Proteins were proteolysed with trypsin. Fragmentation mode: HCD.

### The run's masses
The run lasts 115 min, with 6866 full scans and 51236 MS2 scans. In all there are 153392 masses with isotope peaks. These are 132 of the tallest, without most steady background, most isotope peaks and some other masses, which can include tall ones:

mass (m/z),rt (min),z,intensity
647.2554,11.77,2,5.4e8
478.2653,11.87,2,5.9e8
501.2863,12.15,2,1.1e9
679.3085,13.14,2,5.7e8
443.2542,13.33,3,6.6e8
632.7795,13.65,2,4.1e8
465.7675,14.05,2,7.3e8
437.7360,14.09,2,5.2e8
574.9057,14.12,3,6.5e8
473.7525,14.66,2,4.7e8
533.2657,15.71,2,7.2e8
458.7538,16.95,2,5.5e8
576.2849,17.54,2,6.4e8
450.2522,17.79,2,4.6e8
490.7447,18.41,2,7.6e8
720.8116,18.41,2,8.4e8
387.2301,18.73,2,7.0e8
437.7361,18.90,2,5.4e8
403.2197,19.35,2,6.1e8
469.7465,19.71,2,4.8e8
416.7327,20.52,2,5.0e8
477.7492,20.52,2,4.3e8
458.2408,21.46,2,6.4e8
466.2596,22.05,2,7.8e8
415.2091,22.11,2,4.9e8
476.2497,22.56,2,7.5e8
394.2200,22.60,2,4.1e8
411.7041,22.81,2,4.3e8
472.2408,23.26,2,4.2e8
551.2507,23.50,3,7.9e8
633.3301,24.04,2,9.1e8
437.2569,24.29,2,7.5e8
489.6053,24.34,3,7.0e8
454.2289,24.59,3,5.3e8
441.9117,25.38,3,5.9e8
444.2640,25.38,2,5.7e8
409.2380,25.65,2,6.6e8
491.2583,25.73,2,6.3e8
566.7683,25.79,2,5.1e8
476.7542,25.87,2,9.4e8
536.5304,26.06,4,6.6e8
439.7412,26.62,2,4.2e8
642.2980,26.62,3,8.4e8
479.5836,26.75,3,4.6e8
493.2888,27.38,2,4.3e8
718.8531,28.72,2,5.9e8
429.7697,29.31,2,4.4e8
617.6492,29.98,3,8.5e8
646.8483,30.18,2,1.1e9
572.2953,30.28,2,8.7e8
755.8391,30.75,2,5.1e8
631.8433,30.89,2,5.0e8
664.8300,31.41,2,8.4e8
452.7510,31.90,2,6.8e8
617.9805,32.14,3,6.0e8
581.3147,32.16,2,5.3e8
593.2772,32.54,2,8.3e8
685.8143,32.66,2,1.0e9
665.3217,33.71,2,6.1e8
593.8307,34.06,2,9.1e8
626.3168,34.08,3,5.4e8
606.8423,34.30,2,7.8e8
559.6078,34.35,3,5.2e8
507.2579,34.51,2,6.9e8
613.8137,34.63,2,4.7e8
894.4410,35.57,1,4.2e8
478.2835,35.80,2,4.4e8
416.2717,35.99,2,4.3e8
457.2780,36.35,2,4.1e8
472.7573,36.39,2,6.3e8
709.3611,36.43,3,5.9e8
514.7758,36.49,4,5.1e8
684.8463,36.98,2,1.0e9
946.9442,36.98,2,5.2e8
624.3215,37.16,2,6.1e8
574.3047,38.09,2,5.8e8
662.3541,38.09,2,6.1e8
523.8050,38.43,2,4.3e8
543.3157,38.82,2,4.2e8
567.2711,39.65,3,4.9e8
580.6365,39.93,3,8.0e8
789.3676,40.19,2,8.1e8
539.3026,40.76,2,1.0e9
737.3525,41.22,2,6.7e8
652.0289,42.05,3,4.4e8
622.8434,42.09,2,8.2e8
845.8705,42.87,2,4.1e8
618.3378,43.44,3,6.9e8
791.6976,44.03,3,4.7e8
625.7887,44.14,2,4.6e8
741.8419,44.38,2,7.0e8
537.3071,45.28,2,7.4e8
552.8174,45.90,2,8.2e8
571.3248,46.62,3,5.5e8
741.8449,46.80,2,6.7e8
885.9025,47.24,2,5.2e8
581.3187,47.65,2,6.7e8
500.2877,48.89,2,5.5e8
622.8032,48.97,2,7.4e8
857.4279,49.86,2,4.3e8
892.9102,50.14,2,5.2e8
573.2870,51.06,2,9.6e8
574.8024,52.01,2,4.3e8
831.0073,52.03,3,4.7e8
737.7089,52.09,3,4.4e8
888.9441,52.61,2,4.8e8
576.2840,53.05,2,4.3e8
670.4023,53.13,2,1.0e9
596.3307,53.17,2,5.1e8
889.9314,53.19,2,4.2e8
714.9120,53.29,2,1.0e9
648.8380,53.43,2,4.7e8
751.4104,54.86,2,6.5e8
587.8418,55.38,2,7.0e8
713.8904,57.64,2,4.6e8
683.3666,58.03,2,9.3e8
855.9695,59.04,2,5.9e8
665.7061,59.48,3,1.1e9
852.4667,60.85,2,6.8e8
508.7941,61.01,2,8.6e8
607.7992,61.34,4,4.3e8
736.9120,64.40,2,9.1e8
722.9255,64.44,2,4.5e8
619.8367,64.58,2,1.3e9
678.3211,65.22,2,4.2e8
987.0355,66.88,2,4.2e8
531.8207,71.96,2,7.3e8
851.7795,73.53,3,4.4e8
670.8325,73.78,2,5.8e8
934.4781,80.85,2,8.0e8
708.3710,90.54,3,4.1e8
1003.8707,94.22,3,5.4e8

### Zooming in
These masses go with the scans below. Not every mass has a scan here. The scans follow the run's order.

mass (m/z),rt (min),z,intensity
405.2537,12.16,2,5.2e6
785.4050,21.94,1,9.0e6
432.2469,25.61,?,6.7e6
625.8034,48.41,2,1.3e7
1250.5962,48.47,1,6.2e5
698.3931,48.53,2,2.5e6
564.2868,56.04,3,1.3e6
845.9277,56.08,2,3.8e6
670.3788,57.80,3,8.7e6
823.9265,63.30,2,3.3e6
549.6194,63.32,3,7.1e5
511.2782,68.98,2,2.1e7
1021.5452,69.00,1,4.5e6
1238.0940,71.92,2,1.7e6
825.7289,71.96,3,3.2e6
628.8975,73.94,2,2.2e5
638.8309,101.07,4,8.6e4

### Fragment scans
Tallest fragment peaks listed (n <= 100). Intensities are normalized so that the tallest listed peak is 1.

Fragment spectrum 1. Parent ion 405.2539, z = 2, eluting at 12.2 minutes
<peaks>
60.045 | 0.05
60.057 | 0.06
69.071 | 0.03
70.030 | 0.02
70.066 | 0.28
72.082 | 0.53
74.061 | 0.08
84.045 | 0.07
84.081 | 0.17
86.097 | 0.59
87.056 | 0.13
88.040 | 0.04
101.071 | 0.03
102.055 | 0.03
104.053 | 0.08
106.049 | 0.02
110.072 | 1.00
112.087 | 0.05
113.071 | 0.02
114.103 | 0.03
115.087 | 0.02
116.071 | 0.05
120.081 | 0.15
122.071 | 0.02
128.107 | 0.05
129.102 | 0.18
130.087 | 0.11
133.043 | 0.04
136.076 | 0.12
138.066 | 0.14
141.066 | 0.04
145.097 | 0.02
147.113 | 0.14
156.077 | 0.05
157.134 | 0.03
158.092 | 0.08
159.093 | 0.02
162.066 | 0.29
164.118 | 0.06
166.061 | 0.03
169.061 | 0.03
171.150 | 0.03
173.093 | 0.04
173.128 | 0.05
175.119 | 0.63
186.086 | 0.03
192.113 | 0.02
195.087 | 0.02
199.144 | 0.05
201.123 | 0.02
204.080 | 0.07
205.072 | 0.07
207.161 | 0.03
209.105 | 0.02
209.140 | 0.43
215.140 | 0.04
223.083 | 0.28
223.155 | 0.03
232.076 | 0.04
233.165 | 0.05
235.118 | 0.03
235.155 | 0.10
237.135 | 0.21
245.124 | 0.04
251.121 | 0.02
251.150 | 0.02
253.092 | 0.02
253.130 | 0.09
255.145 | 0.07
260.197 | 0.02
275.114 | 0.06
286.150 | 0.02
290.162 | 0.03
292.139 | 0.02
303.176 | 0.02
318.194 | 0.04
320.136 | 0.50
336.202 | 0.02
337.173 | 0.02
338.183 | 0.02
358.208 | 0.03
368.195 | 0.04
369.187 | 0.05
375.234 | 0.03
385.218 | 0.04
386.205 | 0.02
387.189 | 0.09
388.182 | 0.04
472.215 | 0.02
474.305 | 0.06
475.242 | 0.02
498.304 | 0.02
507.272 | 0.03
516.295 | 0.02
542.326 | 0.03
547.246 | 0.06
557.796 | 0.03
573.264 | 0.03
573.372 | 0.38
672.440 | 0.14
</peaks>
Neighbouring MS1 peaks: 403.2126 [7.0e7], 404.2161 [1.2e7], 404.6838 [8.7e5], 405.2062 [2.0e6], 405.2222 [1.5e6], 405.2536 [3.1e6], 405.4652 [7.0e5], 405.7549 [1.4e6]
Ranked matches:
* HVVVLSR (confidence 98%)
Peak labels: S immonium at 60.045, V immonium at 72.082, L/I immonium at 86.097, H immonium at 110.072, R-NH3 immonium at 112.087, y1-NH3 at 158.092, int. VV-CO at 171.150, int. LS-CO at 173.128, y1 at 175.119, int. VV at 199.144, int. LS at 201.123, a2 at 209.140, b2 at 237.135, y2-NH3 at 245.124, b6^2 at 318.194, b3 at 336.202, y3-NH3 at 358.208, y3 at 375.234, y4 at 474.305, y5 at 573.372, y6 at 672.440

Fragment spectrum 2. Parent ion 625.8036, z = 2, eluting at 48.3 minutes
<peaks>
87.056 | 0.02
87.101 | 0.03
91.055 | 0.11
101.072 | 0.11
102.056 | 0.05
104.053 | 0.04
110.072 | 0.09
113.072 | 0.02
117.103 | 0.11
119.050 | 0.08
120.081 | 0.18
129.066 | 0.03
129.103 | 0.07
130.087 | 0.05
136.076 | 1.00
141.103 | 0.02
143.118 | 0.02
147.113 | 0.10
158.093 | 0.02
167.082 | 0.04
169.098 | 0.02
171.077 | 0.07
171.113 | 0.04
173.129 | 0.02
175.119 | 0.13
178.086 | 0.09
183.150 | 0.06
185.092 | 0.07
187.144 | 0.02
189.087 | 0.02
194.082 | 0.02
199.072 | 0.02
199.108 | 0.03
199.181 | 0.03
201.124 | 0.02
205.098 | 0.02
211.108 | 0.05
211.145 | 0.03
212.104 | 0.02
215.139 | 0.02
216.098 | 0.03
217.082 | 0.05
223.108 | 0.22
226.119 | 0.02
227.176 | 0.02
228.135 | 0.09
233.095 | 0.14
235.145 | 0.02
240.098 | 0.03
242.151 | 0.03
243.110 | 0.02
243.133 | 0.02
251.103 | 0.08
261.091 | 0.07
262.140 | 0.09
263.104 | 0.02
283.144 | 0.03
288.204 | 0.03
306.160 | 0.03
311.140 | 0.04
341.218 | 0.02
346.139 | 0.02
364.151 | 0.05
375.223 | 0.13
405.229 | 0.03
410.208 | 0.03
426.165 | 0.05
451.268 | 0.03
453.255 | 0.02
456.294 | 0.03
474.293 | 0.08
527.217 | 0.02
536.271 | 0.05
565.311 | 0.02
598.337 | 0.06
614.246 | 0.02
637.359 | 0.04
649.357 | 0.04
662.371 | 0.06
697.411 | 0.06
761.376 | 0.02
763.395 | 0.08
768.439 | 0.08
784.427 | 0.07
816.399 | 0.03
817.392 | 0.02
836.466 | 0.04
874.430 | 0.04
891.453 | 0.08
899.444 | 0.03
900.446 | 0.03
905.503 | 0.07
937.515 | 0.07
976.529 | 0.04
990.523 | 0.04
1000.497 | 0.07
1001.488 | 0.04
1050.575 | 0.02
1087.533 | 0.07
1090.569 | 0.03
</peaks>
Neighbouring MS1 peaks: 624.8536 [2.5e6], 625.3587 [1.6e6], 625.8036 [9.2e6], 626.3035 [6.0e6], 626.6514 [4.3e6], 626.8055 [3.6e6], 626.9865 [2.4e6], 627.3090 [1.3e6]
Ranked matches:
* YSTDFYVLDK (confidence 99%)
Peak labels: F immonium at 120.081, y1-H2O at 129.103, y1-NH3 at 130.087, Y immonium at 136.076, y1 at 147.113, int. ST-H2O at 171.077, int. ST at 189.087, int. TD-H2O at 199.072, int. TD at 217.082, a2 at 223.108, b2-H2O at 233.095, b2 at 251.103, y2 at 262.140, int. DF at 263.104, int. FY-CO at 283.144, int. FY at 311.140, int. TDF-H2O at 346.139, int. TDF at 364.151, y3 at 375.223, int. FYV at 410.208, int. DFY at 426.165, y4 at 474.293, int. TDFY at 527.217, b5 at 614.246, y5 at 637.359, y6 at 784.427, y7 at 899.444, y7 isotope at 900.446, y8 at 1000.497, y9 at 1087.533
Likely also present: VQQTDSQNAHAVFYLR (3+, m/z 626.32): y1 at 175.119, b2 at 228.135, y2 at 288.204, y3 at 451.268, y4 at 598.337, y6 at 768.439, y7 at 905.503

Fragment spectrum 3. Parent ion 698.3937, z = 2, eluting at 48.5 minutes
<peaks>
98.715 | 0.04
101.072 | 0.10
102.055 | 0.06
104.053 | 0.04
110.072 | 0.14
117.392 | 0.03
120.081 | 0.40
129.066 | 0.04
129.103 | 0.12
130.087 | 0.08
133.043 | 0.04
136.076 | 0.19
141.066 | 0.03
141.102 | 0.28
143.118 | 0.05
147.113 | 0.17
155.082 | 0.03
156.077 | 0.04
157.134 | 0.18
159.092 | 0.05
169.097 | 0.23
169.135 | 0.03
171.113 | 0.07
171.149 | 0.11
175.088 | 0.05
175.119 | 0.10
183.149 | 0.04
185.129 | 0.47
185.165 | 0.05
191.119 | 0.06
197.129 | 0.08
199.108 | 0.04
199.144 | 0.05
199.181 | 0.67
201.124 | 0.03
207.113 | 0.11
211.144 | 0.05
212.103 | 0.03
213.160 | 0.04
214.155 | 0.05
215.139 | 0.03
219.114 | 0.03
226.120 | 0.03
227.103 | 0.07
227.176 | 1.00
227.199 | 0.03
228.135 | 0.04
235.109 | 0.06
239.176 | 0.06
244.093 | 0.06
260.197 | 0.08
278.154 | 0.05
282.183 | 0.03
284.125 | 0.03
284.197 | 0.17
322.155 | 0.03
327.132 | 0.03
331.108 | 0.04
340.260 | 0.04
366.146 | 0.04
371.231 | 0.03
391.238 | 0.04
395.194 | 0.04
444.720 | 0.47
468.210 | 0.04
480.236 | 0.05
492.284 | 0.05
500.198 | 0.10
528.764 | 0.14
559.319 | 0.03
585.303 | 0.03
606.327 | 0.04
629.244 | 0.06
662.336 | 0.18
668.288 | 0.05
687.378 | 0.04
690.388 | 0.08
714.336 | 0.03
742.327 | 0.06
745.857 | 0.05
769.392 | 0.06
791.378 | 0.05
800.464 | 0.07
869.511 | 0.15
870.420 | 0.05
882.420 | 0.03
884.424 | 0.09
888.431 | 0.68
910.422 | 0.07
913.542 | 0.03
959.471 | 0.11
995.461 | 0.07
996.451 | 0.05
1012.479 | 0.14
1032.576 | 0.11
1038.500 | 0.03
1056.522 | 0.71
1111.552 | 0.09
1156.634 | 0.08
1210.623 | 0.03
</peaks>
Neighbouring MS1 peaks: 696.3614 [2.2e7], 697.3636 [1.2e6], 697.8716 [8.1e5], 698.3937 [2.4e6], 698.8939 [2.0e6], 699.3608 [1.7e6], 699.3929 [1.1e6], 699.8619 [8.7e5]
Ranked matches:
* LLIPAPEGTDELK (confidence 99%)
Peak labels: E immonium at 102.055, y1-H2O at 129.103, y1-NH3 at 130.087, int. PA-CO at 141.102, y1 at 147.113, int. PA at 169.097, int. IP-CO at 183.149, int. PE-CO at 199.108, a2 at 199.181, int. IP at 211.144, int. PE at 227.103, b2 at 227.176, y2 at 260.197, int. IPA at 282.183, int. PEG at 284.125, b3 at 340.260, y3-H2O at 371.231, int. PAPE at 395.194, y8^2 at 444.720, y9^2 at 480.236, int. PEGTD at 500.198, y10^2 at 528.764, y11^2 at 585.303, int. PEGTDE at 629.244, y6 at 662.336, y7 at 791.378, y8-H2O at 870.420, y8 at 888.431, y9 at 959.471, y10 at 1056.522
Likely also present: LAVVQDYNTLMK (2+, m/z 697.87): b2 at 185.129, y2 at 278.154, b3 at 284.197, y3 at 391.238, y4 at 492.284, y5 at 606.327, y6 at 769.392, y7 at 884.424, y8 at 1012.479, y9 at 1111.552, y10 at 1210.623

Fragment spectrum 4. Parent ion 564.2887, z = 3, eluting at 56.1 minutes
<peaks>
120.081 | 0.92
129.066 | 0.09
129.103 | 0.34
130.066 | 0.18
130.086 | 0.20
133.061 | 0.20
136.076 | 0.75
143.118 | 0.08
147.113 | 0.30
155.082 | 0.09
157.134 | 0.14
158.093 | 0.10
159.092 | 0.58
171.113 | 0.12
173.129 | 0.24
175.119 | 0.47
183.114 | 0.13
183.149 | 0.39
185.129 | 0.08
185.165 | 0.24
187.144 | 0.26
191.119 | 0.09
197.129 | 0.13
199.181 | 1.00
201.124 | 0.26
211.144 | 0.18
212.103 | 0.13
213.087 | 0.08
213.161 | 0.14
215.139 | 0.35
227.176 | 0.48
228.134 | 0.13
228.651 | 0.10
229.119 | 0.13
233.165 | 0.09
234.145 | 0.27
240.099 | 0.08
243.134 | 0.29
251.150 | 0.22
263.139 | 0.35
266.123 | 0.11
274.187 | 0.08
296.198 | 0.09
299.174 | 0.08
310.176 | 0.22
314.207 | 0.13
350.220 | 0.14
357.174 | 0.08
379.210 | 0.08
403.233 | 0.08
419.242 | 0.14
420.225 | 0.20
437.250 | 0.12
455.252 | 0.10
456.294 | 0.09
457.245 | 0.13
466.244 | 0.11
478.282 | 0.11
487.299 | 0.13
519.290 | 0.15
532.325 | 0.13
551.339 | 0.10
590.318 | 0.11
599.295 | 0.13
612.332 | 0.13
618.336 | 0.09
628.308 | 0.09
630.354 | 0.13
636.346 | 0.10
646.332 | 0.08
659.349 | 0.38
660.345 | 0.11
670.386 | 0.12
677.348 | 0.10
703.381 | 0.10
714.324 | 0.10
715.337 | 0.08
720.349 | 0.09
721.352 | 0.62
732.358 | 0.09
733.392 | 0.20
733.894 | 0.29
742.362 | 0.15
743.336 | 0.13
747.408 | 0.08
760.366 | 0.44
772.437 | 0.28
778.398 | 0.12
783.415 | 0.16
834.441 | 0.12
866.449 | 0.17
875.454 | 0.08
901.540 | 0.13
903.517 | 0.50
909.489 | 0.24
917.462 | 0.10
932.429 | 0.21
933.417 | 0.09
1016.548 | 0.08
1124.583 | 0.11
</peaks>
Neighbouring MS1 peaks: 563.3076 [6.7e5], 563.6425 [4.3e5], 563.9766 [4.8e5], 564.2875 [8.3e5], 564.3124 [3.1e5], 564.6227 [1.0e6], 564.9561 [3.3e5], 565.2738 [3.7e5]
Ranked matches:
* PLYQGSNPISDVWSK (confidence 99%)
Peak labels: y1-H2O at 129.103, y1-NH3 at 130.086, Y immonium at 136.076, y1 at 147.113, W immonium at 159.092, a2 at 183.149, b2 at 211.144, y2 at 234.145, y3 at 420.225, y8-H2O^2 at 457.245, y8^2 at 466.244, y4 at 519.290, b6-H2O at 628.308, y6 at 721.352, b7-H2O at 742.362, b7-NH3 at 743.336, b7 at 760.366, y7 at 834.441

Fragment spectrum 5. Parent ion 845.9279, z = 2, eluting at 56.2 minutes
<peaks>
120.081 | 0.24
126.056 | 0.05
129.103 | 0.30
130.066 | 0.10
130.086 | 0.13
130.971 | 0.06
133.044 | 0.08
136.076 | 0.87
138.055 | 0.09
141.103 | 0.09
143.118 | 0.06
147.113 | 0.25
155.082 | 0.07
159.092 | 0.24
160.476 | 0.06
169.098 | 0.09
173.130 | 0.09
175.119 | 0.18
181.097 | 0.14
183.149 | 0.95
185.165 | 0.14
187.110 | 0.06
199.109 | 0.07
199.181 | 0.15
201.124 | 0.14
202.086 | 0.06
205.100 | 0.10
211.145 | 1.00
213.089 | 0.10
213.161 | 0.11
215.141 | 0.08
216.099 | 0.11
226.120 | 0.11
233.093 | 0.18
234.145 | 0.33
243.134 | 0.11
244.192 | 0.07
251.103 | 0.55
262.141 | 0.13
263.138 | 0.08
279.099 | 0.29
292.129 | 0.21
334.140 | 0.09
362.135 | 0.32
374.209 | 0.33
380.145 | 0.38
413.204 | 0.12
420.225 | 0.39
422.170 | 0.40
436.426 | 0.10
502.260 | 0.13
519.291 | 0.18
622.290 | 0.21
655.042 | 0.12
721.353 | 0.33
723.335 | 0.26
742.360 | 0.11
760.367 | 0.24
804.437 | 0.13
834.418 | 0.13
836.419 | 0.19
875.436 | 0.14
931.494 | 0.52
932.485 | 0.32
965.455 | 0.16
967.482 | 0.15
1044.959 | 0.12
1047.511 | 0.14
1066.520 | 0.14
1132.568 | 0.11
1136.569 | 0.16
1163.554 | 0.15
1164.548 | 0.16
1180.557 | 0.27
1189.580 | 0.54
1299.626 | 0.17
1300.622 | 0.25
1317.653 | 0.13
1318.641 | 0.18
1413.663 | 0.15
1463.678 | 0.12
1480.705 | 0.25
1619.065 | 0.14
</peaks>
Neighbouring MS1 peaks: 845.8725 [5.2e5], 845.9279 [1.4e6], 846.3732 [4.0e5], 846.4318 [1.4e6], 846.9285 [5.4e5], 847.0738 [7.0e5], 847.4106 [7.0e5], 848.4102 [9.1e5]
Same neutral mass as scan 4, at another charge and at about the same time. The peaks in common include scan 4's b2, b7, y1, y2, y3, y4 and y6.
Ranked matches:
* PLYQGSNPISDVWSK (confidence 99%)
Peak labels: y1-H2O at 129.103, y1-NH3 at 130.086, Y immonium at 136.076, y1 at 147.113, W immonium at 159.092, int. IS-CO at 173.130, a2 at 183.149, int. IS at 201.124, b2 at 211.145, y2 at 234.145, int. YQ at 292.129, b3 at 374.209, int. PISD at 413.204, y3 at 420.225, b4 at 502.260, y4 at 519.291, y6 at 721.353, b7-H2O at 742.360, b7 at 760.367, y8 at 931.494, y10 at 1132.568, y11 at 1189.580, y12-H2O at 1299.626, y12-NH3 at 1300.622, y12 at 1317.653, y13-NH3 at 1463.678, y13 at 1480.705

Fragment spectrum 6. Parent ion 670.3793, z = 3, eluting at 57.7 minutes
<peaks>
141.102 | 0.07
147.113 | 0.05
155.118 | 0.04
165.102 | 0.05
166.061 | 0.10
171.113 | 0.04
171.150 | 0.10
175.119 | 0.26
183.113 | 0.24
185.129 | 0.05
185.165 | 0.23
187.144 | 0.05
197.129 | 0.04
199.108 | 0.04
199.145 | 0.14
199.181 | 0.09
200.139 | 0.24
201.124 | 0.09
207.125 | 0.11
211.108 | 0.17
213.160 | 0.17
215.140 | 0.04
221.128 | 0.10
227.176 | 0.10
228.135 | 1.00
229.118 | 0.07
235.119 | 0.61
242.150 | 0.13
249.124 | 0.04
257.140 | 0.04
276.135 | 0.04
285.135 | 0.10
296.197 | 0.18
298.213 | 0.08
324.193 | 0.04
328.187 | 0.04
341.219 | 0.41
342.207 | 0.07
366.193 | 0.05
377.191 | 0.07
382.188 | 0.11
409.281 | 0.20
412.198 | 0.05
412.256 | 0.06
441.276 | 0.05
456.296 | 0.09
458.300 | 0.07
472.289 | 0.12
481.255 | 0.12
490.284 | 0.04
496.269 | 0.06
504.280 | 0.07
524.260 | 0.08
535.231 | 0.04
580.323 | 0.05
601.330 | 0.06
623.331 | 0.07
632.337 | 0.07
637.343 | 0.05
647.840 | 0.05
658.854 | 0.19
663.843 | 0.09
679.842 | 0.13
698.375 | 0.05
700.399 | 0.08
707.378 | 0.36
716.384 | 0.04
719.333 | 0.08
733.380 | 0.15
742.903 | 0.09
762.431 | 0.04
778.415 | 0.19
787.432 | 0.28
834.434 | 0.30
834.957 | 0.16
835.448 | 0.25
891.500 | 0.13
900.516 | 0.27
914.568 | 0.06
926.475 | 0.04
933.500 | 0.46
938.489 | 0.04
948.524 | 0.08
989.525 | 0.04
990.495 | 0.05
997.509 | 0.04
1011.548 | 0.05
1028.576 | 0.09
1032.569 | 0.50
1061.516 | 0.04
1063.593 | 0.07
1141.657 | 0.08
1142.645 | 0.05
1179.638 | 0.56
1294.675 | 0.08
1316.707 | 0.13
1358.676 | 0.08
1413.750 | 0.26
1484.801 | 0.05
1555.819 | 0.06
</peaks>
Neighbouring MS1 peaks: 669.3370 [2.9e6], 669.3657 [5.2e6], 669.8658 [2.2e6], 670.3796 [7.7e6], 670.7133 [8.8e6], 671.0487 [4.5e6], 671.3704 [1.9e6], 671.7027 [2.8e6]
Ranked matches:
* INLIAAPHFVVTTQTLDR (confidence 99%)
Peak labels: int. VV-CO at 171.150, y1 at 175.119, int. VT-H2O at 183.113, int. IA at 185.129, int. TL-CO at 187.144, int. TL-H2O at 197.129, int. VV at 199.145, int. LI-CO at 199.181, a2 at 200.139, int. VT at 201.124, int. PH-CO at 207.125, b2-NH3 at 211.108, int. TL at 215.140, int. LI at 227.176, b2 at 228.135, int. LD at 229.118, int. PH at 235.119, int. HF-CO at 257.140, int. HF at 285.135, int. LIA at 298.213, b3-NH3 at 324.193, b3 at 341.219, int. AAPH at 377.191, int. PHF at 382.188, int. NLIA at 412.256, int. PHFV at 481.255, y4 at 504.280, int. PHFVV at 580.323, y5 at 632.337, y11^2 at 658.854, y12-H2O^2 at 698.375, y12^2 at 707.378, y6 at 733.380, y13^2 at 742.903, y14^2 at 778.415, y7 at 834.434, y15^2 at 834.957, y16^2 at 891.500, y8 at 933.500, y17^2 at 948.524, y9 at 1032.569, y10 at 1179.638, y11 at 1316.707, y12 at 1413.750, y13 at 1484.801, y14 at 1555.819

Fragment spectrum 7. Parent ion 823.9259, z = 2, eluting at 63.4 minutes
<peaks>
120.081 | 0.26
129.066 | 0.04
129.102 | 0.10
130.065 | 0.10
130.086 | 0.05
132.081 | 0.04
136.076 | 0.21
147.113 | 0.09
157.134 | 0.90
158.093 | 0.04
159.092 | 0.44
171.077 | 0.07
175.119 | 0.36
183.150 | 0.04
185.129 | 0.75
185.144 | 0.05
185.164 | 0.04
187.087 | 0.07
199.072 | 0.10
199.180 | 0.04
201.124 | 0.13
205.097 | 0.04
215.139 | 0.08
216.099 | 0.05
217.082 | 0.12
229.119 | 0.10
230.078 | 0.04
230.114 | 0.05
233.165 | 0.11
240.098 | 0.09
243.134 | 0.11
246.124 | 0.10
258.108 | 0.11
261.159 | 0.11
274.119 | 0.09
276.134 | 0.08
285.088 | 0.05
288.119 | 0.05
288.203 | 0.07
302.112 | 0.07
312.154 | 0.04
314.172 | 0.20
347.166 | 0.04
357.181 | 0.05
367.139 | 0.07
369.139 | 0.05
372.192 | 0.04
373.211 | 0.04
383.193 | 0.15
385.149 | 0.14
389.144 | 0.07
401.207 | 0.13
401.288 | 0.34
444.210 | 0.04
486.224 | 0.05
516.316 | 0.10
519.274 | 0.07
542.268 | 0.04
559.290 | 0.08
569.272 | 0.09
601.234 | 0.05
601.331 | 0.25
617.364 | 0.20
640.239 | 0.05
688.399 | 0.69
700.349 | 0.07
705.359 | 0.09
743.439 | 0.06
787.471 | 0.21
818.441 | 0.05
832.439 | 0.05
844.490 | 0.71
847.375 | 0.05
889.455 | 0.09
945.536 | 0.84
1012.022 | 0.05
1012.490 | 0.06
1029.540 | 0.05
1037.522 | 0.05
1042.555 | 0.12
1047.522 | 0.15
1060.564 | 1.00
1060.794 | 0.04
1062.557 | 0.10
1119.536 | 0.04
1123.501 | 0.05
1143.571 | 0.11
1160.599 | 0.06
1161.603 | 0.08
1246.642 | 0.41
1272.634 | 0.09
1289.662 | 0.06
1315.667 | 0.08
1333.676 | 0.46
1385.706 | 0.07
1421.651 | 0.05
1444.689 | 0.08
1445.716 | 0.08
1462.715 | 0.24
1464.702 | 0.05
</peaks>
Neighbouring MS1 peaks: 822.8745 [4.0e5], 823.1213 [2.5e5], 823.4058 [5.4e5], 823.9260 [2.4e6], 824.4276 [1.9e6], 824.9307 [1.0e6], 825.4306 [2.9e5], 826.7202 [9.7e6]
Ranked matches:
* AIESWDTGVATDLLR (confidence 99%)
Peak labels: a2 at 157.134, y1-NH3 at 158.093, W immonium at 159.092, y1 at 175.119, b2 at 185.129, int. ES-H2O at 199.072, int. DL-CO at 201.124, int. IE-CO at 215.139, int. ES at 217.082, int. DL at 229.119, int. IE at 243.134, int. SW-CO at 246.124, int. SW at 274.119, int. ATD at 288.119, y2 at 288.203, int. WD at 302.112, b3 at 314.172, a4 at 373.211, b4-H2O at 383.193, int. SWD at 389.144, b4 at 401.207, y3 at 401.288, y4 at 516.316, b5-H2O at 569.272, y5 at 617.364, y6 at 688.399, y7 at 787.471, y8 at 844.490, y9 at 945.536, y10-H2O at 1042.555, y10 at 1060.564, y11 at 1246.642, y12-H2O at 1315.667, y12 at 1333.676, y13 at 1462.715

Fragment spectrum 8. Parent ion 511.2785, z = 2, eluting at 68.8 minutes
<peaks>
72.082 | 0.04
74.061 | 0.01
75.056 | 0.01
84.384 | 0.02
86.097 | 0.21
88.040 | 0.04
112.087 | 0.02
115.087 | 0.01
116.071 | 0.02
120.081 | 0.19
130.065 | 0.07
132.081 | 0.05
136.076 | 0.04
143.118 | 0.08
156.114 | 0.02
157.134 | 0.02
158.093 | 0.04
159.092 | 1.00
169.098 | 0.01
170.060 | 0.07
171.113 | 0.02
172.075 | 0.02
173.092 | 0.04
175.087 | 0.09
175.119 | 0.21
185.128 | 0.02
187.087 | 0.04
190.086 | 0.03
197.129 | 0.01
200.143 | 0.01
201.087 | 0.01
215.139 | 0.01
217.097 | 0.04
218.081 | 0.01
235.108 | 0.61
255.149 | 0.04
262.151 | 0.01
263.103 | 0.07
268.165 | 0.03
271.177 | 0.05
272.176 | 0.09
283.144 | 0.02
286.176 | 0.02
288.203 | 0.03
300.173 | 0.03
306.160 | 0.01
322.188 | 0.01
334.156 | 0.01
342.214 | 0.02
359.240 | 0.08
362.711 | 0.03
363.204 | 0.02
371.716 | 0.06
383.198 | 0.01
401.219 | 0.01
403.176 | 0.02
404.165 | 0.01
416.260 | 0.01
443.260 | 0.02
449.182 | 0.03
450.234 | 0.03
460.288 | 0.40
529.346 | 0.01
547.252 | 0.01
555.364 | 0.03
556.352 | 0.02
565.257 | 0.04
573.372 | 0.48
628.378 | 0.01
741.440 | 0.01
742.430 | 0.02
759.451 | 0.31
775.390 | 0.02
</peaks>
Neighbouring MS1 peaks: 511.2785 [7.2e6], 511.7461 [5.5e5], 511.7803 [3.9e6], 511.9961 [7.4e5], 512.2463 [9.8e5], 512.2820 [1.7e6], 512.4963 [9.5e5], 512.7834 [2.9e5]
Ranked matches:
* DFWLTALR (confidence 99%)
Peak labels: T immonium at 74.061, L/I immonium at 86.097, a1 at 88.040, R-NH3 immonium at 112.087, F immonium at 120.081, int. AL-CO at 157.134, y1-NH3 at 158.093, W immonium at 159.092, int. TA at 173.092, y1 at 175.119, int. AL at 185.128, int. LT-H2O at 197.129, int. LT at 215.139, a2 at 235.108, b2 at 263.103, int. LTA-H2O at 268.165, y2-NH3 at 271.177, int. WL-CO at 272.176, int. LTA at 286.176, y2 at 288.203, int. WL at 300.173, int. FW-CO at 306.160, int. FW at 334.156, y3-NH3 at 342.214, y3 at 359.240, y6-NH3^2 at 371.716, int. WLT at 401.219, y4-NH3 at 443.260, b3 at 449.182, y4 at 460.288, y5-H2O at 555.364, y5 at 573.372, y6-H2O at 741.440, y6-NH3 at 742.430, y6 at 759.451

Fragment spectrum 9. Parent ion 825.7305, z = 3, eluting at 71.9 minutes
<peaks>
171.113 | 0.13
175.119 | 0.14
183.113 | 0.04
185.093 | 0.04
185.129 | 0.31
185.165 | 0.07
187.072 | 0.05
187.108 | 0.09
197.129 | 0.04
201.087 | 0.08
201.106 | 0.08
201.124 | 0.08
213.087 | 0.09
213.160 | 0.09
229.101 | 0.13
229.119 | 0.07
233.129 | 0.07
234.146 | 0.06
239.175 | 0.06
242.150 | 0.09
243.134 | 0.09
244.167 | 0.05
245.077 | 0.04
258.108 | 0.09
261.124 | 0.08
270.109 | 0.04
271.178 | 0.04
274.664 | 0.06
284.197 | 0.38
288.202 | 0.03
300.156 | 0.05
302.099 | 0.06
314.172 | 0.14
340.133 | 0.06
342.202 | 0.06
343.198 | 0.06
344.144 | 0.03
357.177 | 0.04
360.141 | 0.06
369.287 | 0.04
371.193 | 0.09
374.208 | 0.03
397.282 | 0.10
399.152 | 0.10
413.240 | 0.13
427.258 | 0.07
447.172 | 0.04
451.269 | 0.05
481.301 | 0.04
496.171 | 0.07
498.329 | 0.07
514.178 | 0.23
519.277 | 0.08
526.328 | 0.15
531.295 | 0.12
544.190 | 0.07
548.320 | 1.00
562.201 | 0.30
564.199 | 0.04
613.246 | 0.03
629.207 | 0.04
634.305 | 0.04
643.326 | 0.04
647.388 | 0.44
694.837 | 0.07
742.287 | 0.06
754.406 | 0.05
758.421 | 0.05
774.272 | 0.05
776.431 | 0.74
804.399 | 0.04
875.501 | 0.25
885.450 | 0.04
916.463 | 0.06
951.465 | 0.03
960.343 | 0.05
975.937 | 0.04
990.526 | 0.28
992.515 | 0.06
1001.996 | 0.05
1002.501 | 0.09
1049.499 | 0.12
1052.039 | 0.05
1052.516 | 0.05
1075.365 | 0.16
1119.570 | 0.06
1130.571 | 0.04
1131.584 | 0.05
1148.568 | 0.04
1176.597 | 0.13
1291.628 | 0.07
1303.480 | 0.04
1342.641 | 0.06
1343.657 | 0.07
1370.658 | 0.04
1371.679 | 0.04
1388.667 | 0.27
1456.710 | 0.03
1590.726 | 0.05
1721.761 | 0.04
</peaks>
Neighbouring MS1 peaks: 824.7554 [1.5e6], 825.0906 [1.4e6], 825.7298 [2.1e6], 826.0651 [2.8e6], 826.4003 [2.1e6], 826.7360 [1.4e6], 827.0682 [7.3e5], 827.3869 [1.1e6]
Ranked matches:
* ALVLEPMMSDPDGEDVEVPYIR (confidence 99%)
Peak labels: y1 at 175.119, int. DP-CO at 185.093, b2 at 185.129, int. LV-CO at 185.165, int. GE at 187.072, int. VP at 197.129, int. PM-CO at 201.106, int. VE-CO at 201.124, int. DP at 213.087, int. LV at 213.160, int. PM at 229.101, int. VE at 229.119, int. PY-CO at 233.129, int. LE at 243.134, int. ED at 245.077, int. PY at 261.124, int. PDG at 270.109, y2-NH3 at 271.178, y4^2 at 274.664, b3 at 284.197, y2 at 288.202, int. DGE at 302.099, int. VLE at 342.202, int. EDV at 344.144, int. PMM at 360.141, a4 at 369.287, int. PYI at 374.208, b4 at 397.282, int. PDGE at 399.152, int. PMMS at 447.172, y3 at 451.269, a5 at 498.329, int. PDGED at 514.178, b5 at 526.328, y4-NH3 at 531.295, y4 at 548.320, int. PMMSD at 562.201, int. PDGEDV at 613.246, y5 at 647.388, y12^2 at 694.837, b7 at 754.406, y6-H2O at 758.421, y6 at 776.431, y7 at 875.501, b8 at 885.450, y8 at 990.526, y9 at 1119.570, y10 at 1176.597, y11 at 1291.628, y12-H2O at 1370.658, y12 at 1388.667, y14 at 1590.726, y15 at 1721.761

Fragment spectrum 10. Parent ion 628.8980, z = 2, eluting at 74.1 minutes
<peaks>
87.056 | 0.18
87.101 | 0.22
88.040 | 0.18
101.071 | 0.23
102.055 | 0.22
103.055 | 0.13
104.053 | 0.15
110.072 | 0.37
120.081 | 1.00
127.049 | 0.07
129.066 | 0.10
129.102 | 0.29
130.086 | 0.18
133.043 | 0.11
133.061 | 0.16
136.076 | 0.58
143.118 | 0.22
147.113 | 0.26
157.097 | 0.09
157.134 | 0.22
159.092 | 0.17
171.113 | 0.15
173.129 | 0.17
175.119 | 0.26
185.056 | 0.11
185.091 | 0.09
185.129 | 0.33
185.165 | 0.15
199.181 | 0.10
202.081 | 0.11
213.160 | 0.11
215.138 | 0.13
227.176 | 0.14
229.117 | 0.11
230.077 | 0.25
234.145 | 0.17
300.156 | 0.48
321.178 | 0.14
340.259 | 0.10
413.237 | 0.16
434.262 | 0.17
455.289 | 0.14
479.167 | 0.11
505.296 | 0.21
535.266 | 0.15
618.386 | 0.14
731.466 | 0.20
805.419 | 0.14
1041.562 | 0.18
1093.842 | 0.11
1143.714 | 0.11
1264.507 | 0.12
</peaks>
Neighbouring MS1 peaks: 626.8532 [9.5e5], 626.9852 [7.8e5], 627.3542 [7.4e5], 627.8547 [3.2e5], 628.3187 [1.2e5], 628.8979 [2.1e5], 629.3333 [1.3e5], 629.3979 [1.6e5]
Ranked matches:
* IADLLLIAISSK (confidence 99%)
Peak labels: D immonium at 88.040, y1-H2O at 129.102, y1-NH3 at 130.086, y1 at 147.113, a2 at 157.134, b2 at 185.129, y2 at 234.145, b3 at 300.156, y3 at 321.178, int. LLL at 340.259, b4 at 413.237, y4 at 434.262, int. DLLL at 455.289, y5 at 505.296, y6 at 618.386, y7 at 731.466, y11 at 1143.714

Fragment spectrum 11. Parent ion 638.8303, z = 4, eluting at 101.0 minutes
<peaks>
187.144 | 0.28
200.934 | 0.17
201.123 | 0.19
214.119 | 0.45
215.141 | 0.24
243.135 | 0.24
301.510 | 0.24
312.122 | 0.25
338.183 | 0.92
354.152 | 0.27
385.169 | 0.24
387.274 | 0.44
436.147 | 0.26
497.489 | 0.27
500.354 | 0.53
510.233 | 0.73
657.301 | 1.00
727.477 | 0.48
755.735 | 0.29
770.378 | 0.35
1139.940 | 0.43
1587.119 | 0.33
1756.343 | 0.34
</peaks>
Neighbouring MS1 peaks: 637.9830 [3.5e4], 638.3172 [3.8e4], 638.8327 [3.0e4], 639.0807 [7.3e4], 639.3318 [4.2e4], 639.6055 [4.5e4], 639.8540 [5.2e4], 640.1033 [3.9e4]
Ranked matches:
* VNISNLAPTVISSDLEELFGDYR (confidence 60%)
Peak labels: b2 at 214.119, y2 at 338.183, y4 at 510.233, y5 at 657.301, y6 at 770.378

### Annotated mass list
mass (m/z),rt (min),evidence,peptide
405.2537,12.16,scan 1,HVVVLSR
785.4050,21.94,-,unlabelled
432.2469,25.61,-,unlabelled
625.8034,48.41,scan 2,YSTDFYVLDK
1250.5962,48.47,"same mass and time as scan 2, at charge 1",YSTDFYVLDK
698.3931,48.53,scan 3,LLIPAPEGTDELK
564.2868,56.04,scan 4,PLYQGSNPISDVWSK
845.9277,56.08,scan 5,PLYQGSNPISDVWSK
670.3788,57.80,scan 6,INLIAAPHFVVTTQTLDR
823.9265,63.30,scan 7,AIESWDTGVATDLLR
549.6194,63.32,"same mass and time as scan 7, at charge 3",AIESWDTGVATDLLR
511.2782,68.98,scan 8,DFWLTALR
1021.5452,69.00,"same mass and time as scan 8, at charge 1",DFWLTALR
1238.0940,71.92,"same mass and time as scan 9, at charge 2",ALVLEPMMSDPDGEDVEVPYIR
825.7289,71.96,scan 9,ALVLEPMMSDPDGEDVEVPYIR
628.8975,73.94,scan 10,IADLLLIAISSK
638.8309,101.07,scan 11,VNISNLAPTVISSDLEELFGDYR (uncertain)